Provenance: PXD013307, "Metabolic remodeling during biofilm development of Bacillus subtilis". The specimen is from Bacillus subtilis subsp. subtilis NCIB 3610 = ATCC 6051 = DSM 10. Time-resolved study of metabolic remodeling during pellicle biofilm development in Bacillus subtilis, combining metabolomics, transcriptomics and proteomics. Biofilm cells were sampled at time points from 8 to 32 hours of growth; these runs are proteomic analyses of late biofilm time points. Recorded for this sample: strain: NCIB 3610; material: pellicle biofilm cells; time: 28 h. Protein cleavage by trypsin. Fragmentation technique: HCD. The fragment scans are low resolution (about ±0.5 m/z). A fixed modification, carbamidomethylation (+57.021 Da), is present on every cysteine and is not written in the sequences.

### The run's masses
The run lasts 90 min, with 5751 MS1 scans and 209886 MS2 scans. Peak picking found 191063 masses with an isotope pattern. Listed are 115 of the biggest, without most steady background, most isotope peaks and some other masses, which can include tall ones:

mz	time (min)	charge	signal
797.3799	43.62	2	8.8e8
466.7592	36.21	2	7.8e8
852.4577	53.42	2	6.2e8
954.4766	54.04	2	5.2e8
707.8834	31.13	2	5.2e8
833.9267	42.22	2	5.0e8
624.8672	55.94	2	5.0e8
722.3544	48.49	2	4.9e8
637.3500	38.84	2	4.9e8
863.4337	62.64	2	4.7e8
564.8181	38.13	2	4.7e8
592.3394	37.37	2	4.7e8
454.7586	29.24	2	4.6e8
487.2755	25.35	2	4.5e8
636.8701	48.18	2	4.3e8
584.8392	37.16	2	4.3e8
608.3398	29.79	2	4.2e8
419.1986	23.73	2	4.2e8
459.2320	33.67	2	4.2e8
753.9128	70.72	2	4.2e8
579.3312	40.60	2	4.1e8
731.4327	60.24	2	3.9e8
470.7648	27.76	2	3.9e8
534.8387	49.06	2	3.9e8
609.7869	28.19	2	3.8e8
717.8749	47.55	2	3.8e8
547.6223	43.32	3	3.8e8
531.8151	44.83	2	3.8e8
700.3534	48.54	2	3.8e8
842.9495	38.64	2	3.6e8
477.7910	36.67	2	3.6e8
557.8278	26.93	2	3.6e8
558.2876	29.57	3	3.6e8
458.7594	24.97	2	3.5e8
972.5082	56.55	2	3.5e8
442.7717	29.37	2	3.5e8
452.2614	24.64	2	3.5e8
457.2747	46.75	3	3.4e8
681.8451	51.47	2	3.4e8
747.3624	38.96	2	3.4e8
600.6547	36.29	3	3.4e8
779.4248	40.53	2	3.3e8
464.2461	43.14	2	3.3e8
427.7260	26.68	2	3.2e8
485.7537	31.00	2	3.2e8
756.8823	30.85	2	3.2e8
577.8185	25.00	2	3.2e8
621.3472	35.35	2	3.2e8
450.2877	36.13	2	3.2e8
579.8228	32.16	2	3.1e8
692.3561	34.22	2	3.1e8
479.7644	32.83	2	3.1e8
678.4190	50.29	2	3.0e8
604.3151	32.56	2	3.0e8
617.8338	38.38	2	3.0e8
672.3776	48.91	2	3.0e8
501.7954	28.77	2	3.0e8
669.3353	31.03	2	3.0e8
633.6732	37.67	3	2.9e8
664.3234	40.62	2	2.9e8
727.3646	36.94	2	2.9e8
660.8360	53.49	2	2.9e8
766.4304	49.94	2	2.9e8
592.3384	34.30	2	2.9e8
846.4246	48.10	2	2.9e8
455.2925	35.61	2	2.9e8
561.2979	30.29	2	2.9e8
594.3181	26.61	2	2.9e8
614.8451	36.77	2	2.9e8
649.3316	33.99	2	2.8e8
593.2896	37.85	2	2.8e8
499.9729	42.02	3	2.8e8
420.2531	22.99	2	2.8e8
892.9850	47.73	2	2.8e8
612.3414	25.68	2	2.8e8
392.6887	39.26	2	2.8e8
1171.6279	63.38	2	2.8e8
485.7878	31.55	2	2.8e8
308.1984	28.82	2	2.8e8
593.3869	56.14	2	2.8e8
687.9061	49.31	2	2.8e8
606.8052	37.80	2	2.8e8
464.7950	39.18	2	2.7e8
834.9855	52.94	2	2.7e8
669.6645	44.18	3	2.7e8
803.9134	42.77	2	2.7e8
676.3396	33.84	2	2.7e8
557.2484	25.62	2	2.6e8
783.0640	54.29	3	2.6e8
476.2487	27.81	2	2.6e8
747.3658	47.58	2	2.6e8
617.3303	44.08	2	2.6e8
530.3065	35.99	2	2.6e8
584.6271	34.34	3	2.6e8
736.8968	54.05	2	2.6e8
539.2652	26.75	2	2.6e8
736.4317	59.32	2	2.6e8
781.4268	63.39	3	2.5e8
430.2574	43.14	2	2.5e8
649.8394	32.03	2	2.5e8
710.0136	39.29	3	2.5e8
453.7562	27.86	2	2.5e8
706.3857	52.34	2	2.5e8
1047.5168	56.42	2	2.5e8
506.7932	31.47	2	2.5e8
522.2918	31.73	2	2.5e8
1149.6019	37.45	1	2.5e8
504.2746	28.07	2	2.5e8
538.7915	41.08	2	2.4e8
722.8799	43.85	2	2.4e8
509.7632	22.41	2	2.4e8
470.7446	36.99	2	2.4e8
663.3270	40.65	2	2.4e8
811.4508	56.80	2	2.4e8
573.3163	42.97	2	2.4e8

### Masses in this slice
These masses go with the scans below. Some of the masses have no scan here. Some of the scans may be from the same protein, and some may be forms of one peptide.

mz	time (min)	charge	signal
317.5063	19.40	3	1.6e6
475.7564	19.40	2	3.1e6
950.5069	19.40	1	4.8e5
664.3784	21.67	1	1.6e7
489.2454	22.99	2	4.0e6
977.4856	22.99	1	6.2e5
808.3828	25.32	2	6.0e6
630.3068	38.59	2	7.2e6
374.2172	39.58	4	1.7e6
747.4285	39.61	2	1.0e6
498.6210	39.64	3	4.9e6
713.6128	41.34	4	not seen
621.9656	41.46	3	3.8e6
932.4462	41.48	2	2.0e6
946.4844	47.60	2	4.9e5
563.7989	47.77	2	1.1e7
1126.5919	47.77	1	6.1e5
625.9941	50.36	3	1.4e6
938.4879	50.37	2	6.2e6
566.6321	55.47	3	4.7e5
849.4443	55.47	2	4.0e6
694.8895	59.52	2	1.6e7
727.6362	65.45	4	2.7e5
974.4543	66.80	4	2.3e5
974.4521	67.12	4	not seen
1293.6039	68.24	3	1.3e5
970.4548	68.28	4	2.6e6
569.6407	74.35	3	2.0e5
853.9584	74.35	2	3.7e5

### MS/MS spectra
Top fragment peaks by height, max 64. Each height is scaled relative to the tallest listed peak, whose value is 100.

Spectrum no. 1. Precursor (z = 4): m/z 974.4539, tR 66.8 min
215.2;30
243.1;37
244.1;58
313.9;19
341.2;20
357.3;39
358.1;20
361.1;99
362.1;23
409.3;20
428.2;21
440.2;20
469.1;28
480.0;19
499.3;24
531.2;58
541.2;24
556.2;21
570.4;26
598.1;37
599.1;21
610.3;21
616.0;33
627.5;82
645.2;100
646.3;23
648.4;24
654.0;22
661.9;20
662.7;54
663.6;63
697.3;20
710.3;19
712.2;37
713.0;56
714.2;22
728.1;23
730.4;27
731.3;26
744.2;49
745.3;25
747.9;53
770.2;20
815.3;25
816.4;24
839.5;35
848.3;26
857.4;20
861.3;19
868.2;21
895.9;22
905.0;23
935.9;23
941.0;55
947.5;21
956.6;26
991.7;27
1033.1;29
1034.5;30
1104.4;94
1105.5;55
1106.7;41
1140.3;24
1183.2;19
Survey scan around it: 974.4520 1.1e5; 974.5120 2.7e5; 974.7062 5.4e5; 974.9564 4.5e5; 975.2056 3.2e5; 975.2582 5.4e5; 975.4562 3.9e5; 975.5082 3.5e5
Peptide call: LSAHCHDDLGM[Oxidation]AVANSLAAIENGADQIECAVNGIGER
Probability correct: 99%
Peaks accounted for:
244.1  a3+
361.1  y3+
362.1  y3+ isotope
409.3  b4+
531.2  y5+
627.5  b18+++ or b11++
645.2  y6+
646.3  y6+ isotope
662.7  b12++
712.2  b13++
744.2  y7+
745.3  y7+ isotope
747.9  b14++
815.3  y8+
848.3  b16++
905.0  b17++
1104.4  y10+
1105.5  y10+ isotope

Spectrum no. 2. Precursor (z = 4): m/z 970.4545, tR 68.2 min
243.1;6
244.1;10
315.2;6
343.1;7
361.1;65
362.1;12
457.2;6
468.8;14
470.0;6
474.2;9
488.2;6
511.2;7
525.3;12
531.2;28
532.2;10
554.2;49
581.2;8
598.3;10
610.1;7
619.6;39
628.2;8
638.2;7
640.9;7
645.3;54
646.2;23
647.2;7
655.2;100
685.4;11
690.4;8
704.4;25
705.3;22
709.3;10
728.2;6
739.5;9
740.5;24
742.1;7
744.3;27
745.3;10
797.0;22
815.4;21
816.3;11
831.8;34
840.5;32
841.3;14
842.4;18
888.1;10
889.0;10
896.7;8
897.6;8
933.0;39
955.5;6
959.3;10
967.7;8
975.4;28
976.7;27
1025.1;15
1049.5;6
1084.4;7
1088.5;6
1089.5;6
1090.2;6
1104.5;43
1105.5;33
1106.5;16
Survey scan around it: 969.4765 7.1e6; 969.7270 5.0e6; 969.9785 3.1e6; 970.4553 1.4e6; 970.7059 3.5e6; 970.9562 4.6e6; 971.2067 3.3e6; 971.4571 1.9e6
Compared with scan 1, the neutral mass is about 16.00 Da lighter. Recurring here: scan 1's y3+, y5+, y6+, y7+, y8+ and y10+. Moved by the same mass, divided by the ion's charge: that scan's b12++ to 655.2, b13++ to 704.4, b16++ to 840.5.
Peptide call: LSAHCHDDLGMAVANSLAAIENGADQIECAVNGIGER
Probability correct: 99%
Peaks accounted for:
244.1  a3+
343.1  y3-H2O+
361.1  y3+
362.1  y3+ isotope
457.2  y4-NH3+
468.8  b8++
474.2  y4+
488.2  y9++
525.3  b9++
531.2  y5+
532.2  y5+ isotope
554.2  b10++
619.6  b11++
628.2  y6-NH3+
645.3  y6+
646.2  y6+ isotope
655.2  b12++
704.4  b13++
744.3  y7+
745.3  y7+ isotope
797.0  b15++
815.4  y8+
816.3  y8+ isotope
840.5  b16++
888.1  b26+++ or b17-H2O++
975.4  y9+
1049.5  b9+
1088.5  b10-H2O+
1104.5  y10+
1105.5  y10+ isotope

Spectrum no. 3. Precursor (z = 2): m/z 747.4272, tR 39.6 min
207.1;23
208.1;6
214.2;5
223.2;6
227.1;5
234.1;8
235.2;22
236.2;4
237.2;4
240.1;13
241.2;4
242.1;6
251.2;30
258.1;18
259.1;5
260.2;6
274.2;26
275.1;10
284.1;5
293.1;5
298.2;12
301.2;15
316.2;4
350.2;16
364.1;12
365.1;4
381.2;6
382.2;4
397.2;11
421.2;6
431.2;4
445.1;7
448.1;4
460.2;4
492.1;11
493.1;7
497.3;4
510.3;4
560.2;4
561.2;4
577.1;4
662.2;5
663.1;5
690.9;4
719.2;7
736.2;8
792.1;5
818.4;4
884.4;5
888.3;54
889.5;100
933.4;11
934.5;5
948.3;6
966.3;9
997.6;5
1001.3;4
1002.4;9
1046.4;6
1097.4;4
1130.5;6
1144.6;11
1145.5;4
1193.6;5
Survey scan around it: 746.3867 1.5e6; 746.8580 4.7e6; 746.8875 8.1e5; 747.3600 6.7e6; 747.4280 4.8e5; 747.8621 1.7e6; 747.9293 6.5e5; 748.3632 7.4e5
Peptide call: IHVFIATSDIHLK
Probability correct: 90%
Peaks accounted for:
223.2  a2+
242.1  y2-H2O+
251.2  b2+
260.2  y2+
350.2  b3+
397.2  y3+
497.3  b4+
510.3  y4+
690.9  y12++
884.4  y8+
966.3  b9-H2O+
997.6  y9+
1097.4  b10+
1144.6  y10+
1145.5  y10+ isotope

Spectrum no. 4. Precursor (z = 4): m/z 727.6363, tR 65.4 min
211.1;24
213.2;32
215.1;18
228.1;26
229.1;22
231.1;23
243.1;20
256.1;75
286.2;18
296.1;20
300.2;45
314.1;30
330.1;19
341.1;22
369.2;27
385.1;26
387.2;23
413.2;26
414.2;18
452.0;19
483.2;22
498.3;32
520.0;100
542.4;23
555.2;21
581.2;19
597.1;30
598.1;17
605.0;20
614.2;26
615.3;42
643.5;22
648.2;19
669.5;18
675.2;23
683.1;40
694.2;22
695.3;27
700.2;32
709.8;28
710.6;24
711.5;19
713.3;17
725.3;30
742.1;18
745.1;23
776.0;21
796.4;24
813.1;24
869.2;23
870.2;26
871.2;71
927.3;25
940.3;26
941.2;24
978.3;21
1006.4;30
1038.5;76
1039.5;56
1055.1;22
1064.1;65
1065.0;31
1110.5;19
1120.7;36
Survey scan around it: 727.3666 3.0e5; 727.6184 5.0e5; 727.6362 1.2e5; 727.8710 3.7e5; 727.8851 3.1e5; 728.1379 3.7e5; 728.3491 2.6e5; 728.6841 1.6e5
Peptide call: VIDAGASVINLPDTVGYLAPAEYGNIFK
Probability correct: 90%
Peaks accounted for:
213.2  b2+
300.2  a3+
520.0  y9++
555.2  y10++
614.2  b7+
695.3  b8-H2O+
713.3  b8+
870.2  y7+
940.3  b10+
1038.5  y9+
1039.5  y9+ isotope

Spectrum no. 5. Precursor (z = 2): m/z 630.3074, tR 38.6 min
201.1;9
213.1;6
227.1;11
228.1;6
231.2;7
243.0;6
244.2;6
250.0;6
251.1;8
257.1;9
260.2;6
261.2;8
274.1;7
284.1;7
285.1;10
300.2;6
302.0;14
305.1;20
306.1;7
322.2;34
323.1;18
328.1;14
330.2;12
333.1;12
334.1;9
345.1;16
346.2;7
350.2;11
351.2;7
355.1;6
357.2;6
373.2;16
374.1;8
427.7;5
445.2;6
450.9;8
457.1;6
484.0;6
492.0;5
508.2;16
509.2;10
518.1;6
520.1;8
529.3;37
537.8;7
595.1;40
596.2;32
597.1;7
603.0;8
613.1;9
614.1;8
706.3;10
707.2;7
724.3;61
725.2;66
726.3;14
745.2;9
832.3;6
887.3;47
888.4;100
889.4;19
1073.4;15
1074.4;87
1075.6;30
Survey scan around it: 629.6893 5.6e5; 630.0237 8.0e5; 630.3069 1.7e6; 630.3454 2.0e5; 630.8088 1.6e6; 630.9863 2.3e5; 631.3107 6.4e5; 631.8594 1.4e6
Peptide call: SVWYESYAVR
Probability correct: 99%
Peaks accounted for:
257.1  y2-NH3+
274.1  y2+
328.1  y3-NH3+
345.1  y3+ or a3+
355.1  b3-H2O+
373.2  b3+
508.2  y4+
518.1  b4-H2O+
595.1  y5+
706.3  y6-H2O+
724.3  y6+
887.3  y7+
1073.4  y8+

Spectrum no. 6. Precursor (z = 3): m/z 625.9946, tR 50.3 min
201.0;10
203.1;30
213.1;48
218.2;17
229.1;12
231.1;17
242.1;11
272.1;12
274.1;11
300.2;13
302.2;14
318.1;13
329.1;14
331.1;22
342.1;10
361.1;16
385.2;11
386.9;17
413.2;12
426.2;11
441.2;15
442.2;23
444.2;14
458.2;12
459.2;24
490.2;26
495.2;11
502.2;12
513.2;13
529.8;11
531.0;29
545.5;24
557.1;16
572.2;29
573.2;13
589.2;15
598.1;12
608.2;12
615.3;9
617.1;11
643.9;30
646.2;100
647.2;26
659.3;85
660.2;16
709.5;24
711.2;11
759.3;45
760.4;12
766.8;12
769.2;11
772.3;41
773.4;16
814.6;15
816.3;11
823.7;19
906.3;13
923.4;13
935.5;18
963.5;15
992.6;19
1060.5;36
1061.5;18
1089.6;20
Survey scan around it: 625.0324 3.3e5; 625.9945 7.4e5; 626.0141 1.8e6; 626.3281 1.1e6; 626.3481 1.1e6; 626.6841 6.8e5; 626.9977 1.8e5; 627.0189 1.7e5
Peptide call: MVSLAADQPGFLGVESVR
Probability correct: 99%
Peaks accounted for:
231.1  b2+
274.1  y2+
318.1  b3+
361.1  y3+
413.2  b4-H2O+
490.2  y4+
502.2  b5+
531.0  y10++
572.2  y5-NH3+
589.2  y5+
646.2  y6+
647.2  y6+ isotope
759.3  y7+
760.4  y7+ isotope
816.3  b8+
823.7  y16++
906.3  y8+
963.5  y9+
1060.5  y10+
1061.5  y10+ isotope

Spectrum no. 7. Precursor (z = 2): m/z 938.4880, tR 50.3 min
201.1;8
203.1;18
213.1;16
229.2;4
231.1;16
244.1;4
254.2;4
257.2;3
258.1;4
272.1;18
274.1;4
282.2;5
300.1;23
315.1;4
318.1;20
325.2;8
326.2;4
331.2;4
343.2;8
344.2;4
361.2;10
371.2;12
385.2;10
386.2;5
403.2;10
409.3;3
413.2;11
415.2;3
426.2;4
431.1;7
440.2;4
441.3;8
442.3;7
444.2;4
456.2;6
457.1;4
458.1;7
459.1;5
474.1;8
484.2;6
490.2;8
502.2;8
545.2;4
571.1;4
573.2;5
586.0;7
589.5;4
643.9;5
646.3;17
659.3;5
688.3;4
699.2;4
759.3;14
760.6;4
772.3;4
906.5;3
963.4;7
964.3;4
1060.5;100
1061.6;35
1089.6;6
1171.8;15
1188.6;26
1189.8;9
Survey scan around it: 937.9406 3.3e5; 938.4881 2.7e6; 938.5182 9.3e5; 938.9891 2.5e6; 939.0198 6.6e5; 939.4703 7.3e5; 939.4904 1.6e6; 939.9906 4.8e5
The same neutral mass as scan 6, at another charge and at about the same time. The peaks in common include scan 6's b5+, y2+, y3+, y4+, y6+, y7+, y8+ and y10+.
Peptide call: MVSLAADQPGFLGVESVR
Probability correct: 99%
Peaks accounted for:
203.1  a2+
213.1  b2-H2O+
231.1  b2+
257.2  y2-NH3+
274.1  y2+
300.1  b3-H2O+
318.1  b3+
343.2  y3-H2O+
361.2  y3+
403.2  a4+
413.2  b4-H2O+
431.1  b4+
484.2  b5-H2O+
490.2  y4+
502.2  b5+
545.2  a6+
573.2  b6+
646.3  y6+
688.3  b7+
759.3  y7+
906.5  y8+
1060.5  y10+
1061.6  y10+ isotope
1188.6  y11+
1189.8  y11+ isotope

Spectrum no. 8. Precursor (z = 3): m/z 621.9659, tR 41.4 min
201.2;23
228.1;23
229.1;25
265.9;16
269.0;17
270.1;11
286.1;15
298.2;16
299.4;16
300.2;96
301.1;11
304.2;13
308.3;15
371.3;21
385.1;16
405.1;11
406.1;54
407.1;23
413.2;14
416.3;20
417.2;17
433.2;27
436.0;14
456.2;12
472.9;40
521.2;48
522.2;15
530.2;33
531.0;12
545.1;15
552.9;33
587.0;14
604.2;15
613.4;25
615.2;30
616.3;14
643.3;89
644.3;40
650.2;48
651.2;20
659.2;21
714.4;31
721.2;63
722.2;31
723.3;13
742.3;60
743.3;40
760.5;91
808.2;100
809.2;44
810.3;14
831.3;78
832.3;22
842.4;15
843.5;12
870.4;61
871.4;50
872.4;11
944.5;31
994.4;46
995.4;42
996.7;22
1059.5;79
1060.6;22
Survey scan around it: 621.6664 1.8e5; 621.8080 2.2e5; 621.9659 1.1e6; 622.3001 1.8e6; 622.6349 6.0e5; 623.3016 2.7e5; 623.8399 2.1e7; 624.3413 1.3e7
Peptide call: ERFPIVQWSAEDACR
Probability correct: 99%
Peaks accounted for:
269.0  b2-NH3+
286.1  b2+
405.1  y7++ or a3+
406.1  y3+
433.2  b3+
436.0  b7++
521.2  y4+
522.2  y4+ isotope
530.2  b4+
531.0  b4+ isotope
643.3  b5+
644.3  b5+ isotope
650.2  y5+
651.2  y5+ isotope
721.2  y6+
722.2  y6+ isotope
742.3  b6+
808.2  y7+
809.2  y7+ isotope
870.4  b7+
994.4  y8+

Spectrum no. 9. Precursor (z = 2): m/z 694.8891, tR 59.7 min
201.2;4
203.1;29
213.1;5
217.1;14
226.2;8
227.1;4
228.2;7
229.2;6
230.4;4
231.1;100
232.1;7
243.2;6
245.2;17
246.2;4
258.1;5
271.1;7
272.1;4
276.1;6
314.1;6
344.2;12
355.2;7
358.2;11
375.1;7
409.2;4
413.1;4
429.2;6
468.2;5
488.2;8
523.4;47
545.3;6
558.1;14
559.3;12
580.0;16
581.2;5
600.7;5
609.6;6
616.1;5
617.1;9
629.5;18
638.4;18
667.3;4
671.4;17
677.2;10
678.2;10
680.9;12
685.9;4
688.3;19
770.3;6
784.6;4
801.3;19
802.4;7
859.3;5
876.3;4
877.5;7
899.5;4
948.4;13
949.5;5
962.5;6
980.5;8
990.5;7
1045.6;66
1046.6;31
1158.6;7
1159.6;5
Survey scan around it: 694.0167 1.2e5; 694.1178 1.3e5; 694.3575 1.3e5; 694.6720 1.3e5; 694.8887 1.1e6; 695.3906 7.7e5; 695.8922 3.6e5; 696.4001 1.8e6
Peptide call: TELPFLAEIVEK
Probability correct: 99%
Peaks accounted for:
203.1  a2+
213.1  b2-H2O+
231.1  b2+
258.1  y2-H2O+
276.1  y2+
344.2  b3+
358.2  y3-NH3+
375.1  y3+
413.1  a4+
488.2  y4+
523.4  y9++
580.0  y10++
617.1  y5+
671.4  y6-NH3+
685.9  precursor-H2O++
688.3  y6+
801.3  y7+
802.4  y7+ isotope
948.4  y8+
949.5  y8+ isotope
1045.6  y9+
1046.6  y9+ isotope
1158.6  y10+
1159.6  y10+ isotope

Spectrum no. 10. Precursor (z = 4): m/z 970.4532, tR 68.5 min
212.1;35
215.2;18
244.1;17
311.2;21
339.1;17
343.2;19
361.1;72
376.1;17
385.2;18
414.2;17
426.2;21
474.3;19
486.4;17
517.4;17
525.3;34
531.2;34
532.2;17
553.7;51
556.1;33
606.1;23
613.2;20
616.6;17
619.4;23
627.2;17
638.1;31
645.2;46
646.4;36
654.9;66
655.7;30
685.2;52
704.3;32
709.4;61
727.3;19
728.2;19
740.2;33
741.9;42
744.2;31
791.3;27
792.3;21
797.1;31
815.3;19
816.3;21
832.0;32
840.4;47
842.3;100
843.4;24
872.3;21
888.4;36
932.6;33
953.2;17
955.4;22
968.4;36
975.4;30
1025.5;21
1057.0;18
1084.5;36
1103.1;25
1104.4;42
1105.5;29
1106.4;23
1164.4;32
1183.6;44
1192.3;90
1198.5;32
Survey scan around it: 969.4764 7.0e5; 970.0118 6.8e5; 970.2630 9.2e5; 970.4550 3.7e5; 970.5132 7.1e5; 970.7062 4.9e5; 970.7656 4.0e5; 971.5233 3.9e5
Same precursor as scan 2 and at about the same time. Recurring here: that scan's y3+, y4+, y5+, y6+, y7+, y8+, y9+ and y10+.
Peptide call: LSAHCHDDLGMAVANSLAAIENGADQIECAVNGIGER
Probability correct: 99%
Peaks accounted for:
244.1  a3+
343.2  y3-H2O+
361.1  y3+
474.3  y4+
525.3  b9++
531.2  y5+
553.7  b10++
619.4  b11++
627.2  y6-H2O+
645.2  y6+
654.9  b12++
704.3  b13++
727.3  y7-NH3+
744.2  y7+
815.3  y8+
840.4  b16++
932.6  b18++
968.4  b19++
975.4  y9+
1104.4  y10+
1105.5  y10+ isotope

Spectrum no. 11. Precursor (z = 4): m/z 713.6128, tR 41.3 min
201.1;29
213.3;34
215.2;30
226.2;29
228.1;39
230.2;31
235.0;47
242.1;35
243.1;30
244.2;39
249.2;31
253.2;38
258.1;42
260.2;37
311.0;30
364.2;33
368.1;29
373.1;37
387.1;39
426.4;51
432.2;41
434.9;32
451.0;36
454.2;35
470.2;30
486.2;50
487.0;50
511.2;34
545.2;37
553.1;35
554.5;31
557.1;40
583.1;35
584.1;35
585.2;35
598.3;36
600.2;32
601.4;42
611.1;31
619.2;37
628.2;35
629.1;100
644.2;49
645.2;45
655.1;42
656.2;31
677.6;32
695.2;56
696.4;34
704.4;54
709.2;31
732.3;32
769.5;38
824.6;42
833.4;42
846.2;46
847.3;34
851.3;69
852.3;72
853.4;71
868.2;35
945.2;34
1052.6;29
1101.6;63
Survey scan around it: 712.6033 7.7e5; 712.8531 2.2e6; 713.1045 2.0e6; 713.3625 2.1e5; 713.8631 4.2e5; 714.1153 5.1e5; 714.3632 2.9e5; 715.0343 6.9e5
Peptide call: KINFFDTTLRDGEQSPGVNLNTQEK
Probability correct: 99%
Peaks accounted for:
242.1  b2+
470.2  b12+++
619.2  y5+
709.2  precursor-H2O++++
732.3  y6+
769.5  b13++
833.4  b14++
846.2  y7+
1052.6  a9+
1101.6  y20++

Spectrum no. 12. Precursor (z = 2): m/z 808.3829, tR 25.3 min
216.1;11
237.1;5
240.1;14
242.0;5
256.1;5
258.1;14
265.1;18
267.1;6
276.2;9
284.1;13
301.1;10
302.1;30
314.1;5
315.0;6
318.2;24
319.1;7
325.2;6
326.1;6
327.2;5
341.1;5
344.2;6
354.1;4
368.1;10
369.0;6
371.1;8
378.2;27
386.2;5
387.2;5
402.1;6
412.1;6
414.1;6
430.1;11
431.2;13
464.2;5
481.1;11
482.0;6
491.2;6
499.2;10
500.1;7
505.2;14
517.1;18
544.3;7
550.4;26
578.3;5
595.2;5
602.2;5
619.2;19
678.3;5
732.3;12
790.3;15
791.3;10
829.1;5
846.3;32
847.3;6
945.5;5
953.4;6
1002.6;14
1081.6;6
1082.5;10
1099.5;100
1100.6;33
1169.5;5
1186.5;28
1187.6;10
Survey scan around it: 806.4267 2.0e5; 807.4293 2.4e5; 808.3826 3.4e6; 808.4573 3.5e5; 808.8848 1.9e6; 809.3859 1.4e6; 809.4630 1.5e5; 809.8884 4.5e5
Compared with scan 11, the neutral mass is about 1235.67 Da lighter. The peaks in common include scan 11's y5+, y6+ and y7+.
Peptide call: DGEQSPGVNLNTQEK
Probability correct: 99%
Peaks accounted for:
258.1  y2-H2O+
276.2  y2+
284.1  b3-H2O+
302.1  b3+
386.2  y3-H2O+
387.2  y3-NH3+
402.1  a4+
412.1  b4-H2O+
430.1  b4+
499.2  b5-H2O+
505.2  y4+
517.1  b5+
550.4  y10++
602.2  y5-NH3+
619.2  y5+
732.3  y6+
846.3  y7+
847.3  y7+ isotope
945.5  y8+
1002.6  y9+
1081.6  y10-H2O+
1082.5  y10-NH3+
1099.5  y10+
1100.6  y10+ isotope
1169.5  y11-NH3+
1186.5  y11+
1187.6  y11+ isotope

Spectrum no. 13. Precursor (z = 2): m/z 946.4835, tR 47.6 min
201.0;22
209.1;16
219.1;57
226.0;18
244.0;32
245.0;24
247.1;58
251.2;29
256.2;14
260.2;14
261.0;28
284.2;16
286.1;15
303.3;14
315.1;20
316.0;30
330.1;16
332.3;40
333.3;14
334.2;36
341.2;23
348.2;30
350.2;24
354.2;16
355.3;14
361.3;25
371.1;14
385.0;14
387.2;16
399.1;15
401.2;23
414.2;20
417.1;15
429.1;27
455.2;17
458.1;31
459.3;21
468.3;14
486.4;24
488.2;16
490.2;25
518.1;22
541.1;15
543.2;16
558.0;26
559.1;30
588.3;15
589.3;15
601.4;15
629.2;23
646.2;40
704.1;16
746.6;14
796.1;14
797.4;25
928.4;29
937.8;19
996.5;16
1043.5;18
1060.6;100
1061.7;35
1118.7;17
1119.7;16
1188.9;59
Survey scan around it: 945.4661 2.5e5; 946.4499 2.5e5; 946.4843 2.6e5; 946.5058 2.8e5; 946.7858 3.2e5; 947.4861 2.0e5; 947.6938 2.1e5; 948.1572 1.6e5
Compared with scan 6, the neutral mass is about 15.99 Da heavier. Shared peaks include scan 6's y3+, y4+, y6+ and y10+. Moved by the same mass: scan 6's b2+ to 247.1, b3+ to 334.2.
Peptide call: M[Oxidation]VSLAADQPGFLGVESVR
Probability correct: 99%
Peaks accounted for:
219.1  a2+
247.1  b2+
256.2  y2-H2O+
334.2  b3+
361.3  y3+
429.1  b4-H2O+
490.2  y4+
589.3  b6+ or y5+
646.2  y6+
937.8  precursor-H2O++
1060.6  y10+
1061.7  y10+ isotope
1188.9  y11+

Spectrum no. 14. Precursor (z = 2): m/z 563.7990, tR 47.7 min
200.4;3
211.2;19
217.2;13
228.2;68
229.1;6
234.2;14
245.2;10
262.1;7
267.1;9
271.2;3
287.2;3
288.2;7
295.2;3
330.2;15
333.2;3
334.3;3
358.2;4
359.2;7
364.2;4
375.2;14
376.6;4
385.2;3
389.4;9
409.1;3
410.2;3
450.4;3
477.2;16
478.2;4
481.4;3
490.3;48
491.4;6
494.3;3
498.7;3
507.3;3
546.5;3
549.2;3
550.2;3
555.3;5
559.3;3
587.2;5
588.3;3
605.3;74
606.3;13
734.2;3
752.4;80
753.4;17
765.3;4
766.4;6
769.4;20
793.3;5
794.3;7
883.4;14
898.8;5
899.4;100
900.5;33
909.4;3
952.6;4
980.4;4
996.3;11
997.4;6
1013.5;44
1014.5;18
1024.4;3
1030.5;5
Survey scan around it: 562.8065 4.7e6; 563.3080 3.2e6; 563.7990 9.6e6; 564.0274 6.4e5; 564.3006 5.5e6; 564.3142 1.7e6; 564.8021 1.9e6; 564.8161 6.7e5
Peptide call: INFFDTTLR
Probability correct: 99%
Peaks accounted for:
211.2  b2-NH3+
228.2  b2+
271.2  y2-NH3+
288.2  y2+
358.2  b3-NH3+
375.2  b3+
389.4  y3+
490.3  y4+
491.4  y4+ isotope
507.3  y8++
587.2  y5-H2O+
605.3  y5+
606.3  y5+ isotope
752.4  y6+
753.4  y6+ isotope
899.4  y7+
900.5  y7+ isotope
1013.5  y8+
1014.5  y8+ isotope

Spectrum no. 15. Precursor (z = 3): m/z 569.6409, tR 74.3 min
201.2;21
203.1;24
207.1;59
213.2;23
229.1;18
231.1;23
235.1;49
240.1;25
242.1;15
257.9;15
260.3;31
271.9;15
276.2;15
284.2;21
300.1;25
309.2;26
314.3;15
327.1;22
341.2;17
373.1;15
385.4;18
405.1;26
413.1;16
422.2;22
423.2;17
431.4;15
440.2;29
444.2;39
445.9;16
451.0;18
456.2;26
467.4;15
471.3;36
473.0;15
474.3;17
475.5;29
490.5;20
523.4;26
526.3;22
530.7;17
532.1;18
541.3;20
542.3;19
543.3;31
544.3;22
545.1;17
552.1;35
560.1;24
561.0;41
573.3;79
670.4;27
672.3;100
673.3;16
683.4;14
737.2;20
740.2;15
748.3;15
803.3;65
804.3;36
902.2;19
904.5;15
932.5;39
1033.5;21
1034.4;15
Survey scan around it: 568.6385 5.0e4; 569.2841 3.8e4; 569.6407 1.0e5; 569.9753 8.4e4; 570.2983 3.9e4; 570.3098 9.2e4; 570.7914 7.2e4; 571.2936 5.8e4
Peptide call: TIKNCSVTGLARCVK
Probability correct: 90%
Peaks accounted for:
229.1  b4++ or y2-NH3+
309.2  b5++
440.2  b4-NH3+
573.3  b11++
904.5  y8+ or b8+

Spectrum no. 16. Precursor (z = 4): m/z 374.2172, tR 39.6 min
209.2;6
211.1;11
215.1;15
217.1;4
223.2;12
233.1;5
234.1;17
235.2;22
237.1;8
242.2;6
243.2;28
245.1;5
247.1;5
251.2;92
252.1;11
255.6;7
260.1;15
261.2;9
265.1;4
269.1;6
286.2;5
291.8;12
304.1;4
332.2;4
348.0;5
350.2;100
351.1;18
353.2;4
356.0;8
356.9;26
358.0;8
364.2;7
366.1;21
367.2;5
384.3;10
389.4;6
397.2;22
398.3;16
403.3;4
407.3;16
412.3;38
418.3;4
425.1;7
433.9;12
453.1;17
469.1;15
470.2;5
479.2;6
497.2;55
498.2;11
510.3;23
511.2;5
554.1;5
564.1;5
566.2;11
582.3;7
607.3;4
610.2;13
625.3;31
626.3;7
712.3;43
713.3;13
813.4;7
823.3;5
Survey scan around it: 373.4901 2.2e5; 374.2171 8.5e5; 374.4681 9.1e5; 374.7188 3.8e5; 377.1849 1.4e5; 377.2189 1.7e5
Same neutral mass as scan 3, in a different charge state and at about the same time. Recurring here: that scan's b2+, b3+, b4+, y2+, y3+ and y4+.
Peptide call: IHVFIATSDIHLK
Probability correct: 99%
Peaks accounted for:
223.2  a2+
233.1  b2-H2O+
242.2  y2-H2O+
251.2  b2+
255.6  y4++
260.1  y2+
350.2  b3+
351.1  b3+ isotope
356.9  y6++
397.2  y3+
407.3  y7++
412.3  b11+++
497.2  b4+
498.2  b4+ isotope
510.3  y4+
511.2  y4+ isotope
607.3  y5-H2O+
610.2  b5+
625.3  y5+
626.3  y5+ isotope
712.3  y6+
713.3  y6+ isotope
813.4  y7+

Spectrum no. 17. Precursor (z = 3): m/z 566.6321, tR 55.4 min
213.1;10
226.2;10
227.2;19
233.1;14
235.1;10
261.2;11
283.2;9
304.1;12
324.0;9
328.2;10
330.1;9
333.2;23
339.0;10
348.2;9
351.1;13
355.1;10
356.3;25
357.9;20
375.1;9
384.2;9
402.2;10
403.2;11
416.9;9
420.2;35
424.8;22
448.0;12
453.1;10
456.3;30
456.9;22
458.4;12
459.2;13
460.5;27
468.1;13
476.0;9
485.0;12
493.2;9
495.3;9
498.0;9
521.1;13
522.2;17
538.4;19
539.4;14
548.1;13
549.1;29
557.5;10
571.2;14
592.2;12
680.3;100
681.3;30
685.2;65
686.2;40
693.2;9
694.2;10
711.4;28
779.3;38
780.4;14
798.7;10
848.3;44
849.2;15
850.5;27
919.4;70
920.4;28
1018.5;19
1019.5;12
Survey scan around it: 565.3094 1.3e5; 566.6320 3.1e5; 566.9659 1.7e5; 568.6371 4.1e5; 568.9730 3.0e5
Peptide call: TPEPPYYAVIFSSVK
Probability correct: 99%
Peaks accounted for:
328.2  b3+
333.2  y3+
402.2  y4-H2O+
403.2  y4-NH3+
420.2  y4+
424.8  b7++
522.2  b5+
680.3  y6+
681.3  y6+ isotope
685.2  b6+
779.3  y7+
780.4  y7+ isotope
848.3  b7+
849.2  b7+ isotope
850.5  y8+
919.4  b8+
920.4  b8+ isotope
1018.5  b9+
1019.5  b9+ isotope

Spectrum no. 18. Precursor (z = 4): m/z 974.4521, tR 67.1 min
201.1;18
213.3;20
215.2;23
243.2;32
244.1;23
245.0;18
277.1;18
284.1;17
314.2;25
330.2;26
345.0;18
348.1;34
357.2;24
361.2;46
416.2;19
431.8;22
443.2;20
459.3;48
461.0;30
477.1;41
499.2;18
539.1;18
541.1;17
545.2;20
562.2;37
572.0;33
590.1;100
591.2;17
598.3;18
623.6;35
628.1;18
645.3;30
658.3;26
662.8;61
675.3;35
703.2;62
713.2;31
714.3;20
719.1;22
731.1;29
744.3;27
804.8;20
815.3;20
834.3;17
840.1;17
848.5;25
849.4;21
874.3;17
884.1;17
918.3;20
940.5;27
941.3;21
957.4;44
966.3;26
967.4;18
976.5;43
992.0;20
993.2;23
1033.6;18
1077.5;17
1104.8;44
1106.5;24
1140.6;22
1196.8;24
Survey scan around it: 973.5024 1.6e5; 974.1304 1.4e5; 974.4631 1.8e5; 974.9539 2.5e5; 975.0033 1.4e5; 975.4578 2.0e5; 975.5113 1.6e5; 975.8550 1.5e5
Same precursor as scan 1 and at about the same time. Shared peaks include that scan's b12++, b16++, y3+, y6+, y7+ and y8+.
Peptide call: LSAHCHDDLGM[Oxidation]AVANSLAAIENGADQIECAVNGIGER
Probability correct: 90%
Peaks accounted for:
201.1  b2+
361.2  y3+
645.3  y6+
662.8  b12++
731.1  y13++
744.3  y7+
804.8  b15++
815.3  y8+
848.5  b16++
918.3  b8-H2O+
940.5  b18++
1106.5  b10+

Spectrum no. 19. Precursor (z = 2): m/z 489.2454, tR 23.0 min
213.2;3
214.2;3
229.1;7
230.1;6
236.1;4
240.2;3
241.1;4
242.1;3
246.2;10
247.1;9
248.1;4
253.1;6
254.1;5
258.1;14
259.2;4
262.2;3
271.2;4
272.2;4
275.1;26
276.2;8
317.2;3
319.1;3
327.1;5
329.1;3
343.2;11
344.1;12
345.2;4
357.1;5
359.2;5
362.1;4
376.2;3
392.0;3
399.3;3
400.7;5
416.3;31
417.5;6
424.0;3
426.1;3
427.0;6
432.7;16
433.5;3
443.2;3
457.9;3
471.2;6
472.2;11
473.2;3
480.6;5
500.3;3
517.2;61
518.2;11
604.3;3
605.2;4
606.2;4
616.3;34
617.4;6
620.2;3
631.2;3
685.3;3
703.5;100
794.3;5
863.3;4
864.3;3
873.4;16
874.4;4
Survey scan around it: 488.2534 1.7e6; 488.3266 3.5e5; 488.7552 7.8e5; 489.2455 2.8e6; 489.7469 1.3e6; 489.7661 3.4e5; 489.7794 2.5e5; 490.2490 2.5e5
Peptide call: NCSVTGLAR
Probability correct: 99%
Peaks accounted for:
229.1  y2-NH3+
246.2  y2+
258.1  b2-NH3+
275.1  b2+
343.2  y7-H2O++
344.1  b3-H2O+
359.2  y3+
362.1  b3+
399.3  y4-NH3+
416.3  y4+
432.7  y8++
443.2  b4-H2O+
500.3  y5-NH3+
517.2  y5+
518.2  y5+ isotope
616.3  y6+
617.4  y6+ isotope
685.3  y7-H2O+
703.5  y7+

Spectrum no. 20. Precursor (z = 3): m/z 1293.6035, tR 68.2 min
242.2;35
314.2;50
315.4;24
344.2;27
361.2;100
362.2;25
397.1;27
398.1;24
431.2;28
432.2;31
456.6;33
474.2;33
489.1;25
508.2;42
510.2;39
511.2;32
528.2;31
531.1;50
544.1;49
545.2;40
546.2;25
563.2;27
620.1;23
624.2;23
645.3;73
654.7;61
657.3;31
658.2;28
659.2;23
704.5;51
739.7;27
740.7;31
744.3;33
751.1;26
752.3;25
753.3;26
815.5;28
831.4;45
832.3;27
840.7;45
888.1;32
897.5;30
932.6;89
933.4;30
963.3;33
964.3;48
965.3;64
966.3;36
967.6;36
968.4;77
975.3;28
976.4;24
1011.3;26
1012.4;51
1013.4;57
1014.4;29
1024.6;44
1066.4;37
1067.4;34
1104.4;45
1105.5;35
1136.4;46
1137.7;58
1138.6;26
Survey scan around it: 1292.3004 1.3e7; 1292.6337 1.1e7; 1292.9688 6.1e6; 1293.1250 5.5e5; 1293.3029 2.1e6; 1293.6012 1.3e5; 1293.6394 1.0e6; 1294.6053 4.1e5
Same neutral mass as scan 2, at another charge and at about the same time. Recurring here: scan 2's y3+, y4+, y5+, y6+, y7+, y8+, y9+ and y10+.
Peptide call: LSAHCHDDLGMAVANSLAAIENGADQIECAVNGIGER
Probability correct: 90%
Peaks accounted for:
344.2  y3-NH3+
361.2  y3+
362.2  y3+ isotope
474.2  y4+
531.1  y5+
645.3  y6+
654.7  b12++
704.5  b13++
739.7  b14++
744.3  y7+
815.5  y8+
932.6  b18++
968.4  b19++
975.3  y9+
1024.6  b20++
1104.4  y10+
1105.5  y10+ isotope

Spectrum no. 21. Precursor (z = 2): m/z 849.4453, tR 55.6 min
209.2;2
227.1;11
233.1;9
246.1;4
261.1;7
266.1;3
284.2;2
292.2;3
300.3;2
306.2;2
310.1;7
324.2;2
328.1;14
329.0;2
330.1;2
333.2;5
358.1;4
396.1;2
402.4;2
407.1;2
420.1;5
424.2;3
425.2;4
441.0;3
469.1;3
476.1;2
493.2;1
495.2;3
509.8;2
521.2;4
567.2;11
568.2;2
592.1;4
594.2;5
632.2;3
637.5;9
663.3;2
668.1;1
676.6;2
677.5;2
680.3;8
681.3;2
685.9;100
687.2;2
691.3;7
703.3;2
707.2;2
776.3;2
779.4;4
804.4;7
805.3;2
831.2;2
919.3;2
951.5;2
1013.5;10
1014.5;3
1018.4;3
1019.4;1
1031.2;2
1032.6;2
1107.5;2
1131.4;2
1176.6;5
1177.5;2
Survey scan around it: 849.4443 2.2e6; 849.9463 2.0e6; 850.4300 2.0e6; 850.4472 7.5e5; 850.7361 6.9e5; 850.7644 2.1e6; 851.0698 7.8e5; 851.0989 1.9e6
Same neutral mass as scan 17, in a different charge state and at about the same time. Shared peaks include that scan's b3+, b8+, b9+, y3+, y4+, y6+ and y7+.
Peptide call: TPEPPYYAVIFSSVK
Probability correct: 99%
Peaks accounted for:
246.1  y2+
310.1  b3-H2O+
328.1  b3+
333.2  y3+
407.1  b4-H2O+
420.1  y4+
425.2  b4+
567.2  y5+
568.2  y5+ isotope
637.5  y11++
680.3  y6+
681.3  y6+ isotope
685.9  y12++
779.4  y7+
919.3  b8+
1013.5  y9+
1014.5  y9+ isotope
1018.4  b9+
1019.4  b9+ isotope
1131.4  b10+
1176.6  y10+
1177.5  y10+ isotope

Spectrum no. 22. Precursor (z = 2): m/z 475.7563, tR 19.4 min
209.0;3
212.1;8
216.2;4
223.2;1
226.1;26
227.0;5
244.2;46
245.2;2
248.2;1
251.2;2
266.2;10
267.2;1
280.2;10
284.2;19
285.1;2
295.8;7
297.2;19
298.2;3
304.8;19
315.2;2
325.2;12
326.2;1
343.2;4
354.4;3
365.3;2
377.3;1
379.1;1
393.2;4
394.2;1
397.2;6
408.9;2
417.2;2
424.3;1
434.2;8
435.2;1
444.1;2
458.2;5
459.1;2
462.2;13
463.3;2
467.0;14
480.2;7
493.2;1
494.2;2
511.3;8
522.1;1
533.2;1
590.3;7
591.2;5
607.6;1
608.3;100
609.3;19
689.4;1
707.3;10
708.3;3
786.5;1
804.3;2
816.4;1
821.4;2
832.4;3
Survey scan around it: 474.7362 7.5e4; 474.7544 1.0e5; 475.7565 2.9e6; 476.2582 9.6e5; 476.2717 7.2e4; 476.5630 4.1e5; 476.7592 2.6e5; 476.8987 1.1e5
Peptide call: ENVPNIHK
Probability correct: 99%
Peaks accounted for:
216.2  a2+
226.1  b2-H2O+
244.2  b2+
266.2  y2-H2O+
284.2  y2+
304.8  y5++
325.2  b3-H2O+
343.2  b3+
354.4  y6++
397.2  y3+
467.0  precursor-H2O++
494.2  y4-NH3+
511.3  y4+
608.3  y5+
609.3  y5+ isotope
707.3  y6+
708.3  y6+ isotope

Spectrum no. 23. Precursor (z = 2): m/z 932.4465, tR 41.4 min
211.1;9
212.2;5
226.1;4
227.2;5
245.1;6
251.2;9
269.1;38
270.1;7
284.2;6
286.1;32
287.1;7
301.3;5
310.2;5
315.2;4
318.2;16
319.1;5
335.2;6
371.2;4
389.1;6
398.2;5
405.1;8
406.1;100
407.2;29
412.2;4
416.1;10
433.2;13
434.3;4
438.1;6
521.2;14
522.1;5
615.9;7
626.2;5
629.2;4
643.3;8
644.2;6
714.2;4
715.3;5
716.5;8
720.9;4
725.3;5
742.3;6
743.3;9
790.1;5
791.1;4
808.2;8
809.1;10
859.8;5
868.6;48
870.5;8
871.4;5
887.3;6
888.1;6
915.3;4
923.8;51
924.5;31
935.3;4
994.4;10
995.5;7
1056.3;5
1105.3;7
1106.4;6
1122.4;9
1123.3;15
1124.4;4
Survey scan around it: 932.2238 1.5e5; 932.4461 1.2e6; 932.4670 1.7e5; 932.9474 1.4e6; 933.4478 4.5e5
The same neutral mass as scan 8, in a different charge state and at about the same time. The peaks in common include scan 8's b3+, b5+, b6+, b7+, y3+, y4+, y7+ and y8+.
Peptide call: ERFPIVQWSAEDACR
Probability correct: 99%
Peaks accounted for:
269.1  b2-NH3+
286.1  b2+
318.2  y2-NH3+
335.2  y2+
389.1  y3-NH3+
406.1  y3+
407.2  y3+ isotope
416.1  b3-NH3+
433.2  b3+
434.3  b3+ isotope
521.2  y4+
522.1  y4+ isotope
643.3  b5+
716.5  y12++
725.3  b6-NH3+
742.3  b6+
808.2  y7+
870.5  b7+
871.4  b7+ isotope
923.8  precursor-H2O++
994.4  y8+
995.5  y8+ isotope
1122.4  y9+

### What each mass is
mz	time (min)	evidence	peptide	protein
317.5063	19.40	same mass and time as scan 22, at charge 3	ENVPNIHK	leuA
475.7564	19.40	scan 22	ENVPNIHK	leuA
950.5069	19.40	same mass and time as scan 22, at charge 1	ENVPNIHK	leuA
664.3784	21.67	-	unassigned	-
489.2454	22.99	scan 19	NCSVTGLAR	leuA
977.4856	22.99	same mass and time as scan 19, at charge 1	NCSVTGLAR	leuA
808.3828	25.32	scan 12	DGEQSPGVNLNTQEK	leuA
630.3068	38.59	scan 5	SVWYESYAVR	yqjZ
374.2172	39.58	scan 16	IHVFIATSDIHLK	leuA
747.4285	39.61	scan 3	IHVFIATSDIHLK	leuA
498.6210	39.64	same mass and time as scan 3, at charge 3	IHVFIATSDIHLK	leuA
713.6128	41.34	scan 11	KINFFDTTLRDGEQSPGVNLNTQEK	leuA
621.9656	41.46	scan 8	ERFPIVQWSAEDACR	leuA
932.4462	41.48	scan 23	ERFPIVQWSAEDACR	leuA
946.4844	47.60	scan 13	M[Oxidation]VSLAADQPGFLGVESVR	yqjZ
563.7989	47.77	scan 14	INFFDTTLR	leuA
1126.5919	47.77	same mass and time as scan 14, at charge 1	INFFDTTLR	leuA
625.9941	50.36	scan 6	MVSLAADQPGFLGVESVR	yqjZ
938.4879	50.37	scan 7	MVSLAADQPGFLGVESVR	yqjZ
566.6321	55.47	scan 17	TPEPPYYAVIFSSVK	yqjZ
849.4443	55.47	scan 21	TPEPPYYAVIFSSVK	yqjZ
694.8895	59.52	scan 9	TELPFLAEIVEK	leuA
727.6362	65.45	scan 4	VIDAGASVINLPDTVGYLAPAEYGNIFK	leuA
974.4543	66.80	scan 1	LSAHCHDDLGM[Oxidation]AVANSLAAIENGADQIECAVNGIGER	leuA
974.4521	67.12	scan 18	LSAHCHDDLGM[Oxidation]AVANSLAAIENGADQIECAVNGIGER	leuA
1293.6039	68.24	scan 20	LSAHCHDDLGMAVANSLAAIENGADQIECAVNGIGER	leuA
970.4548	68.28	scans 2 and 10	LSAHCHDDLGMAVANSLAAIENGADQIECAVNGIGER	leuA
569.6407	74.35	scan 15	TIKNCSVTGLARCVK	leuA
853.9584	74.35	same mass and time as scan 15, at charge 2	TIKNCSVTGLARCVK	leuA

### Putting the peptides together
- Scans 1, 2, 3, 4, 8, 9, 10, 11, 12, 14, 15, 16, 18, 19, 20, 22 and 23: 11 peptides of 2-isopropylmalate synthase (leuA, P94565). These scans cover residues 3-27, 63-77, 95-107, 130-184, 188-195 and 198-234 of its 518 residues.
- Scans 5, 6, 7, 13, 17 and 21: 3 peptides of Uncharacterized protein YqjZ (yqjZ, P54563). These scans cover residues 8-22, 36-53 and 89-98 of its 114 residues.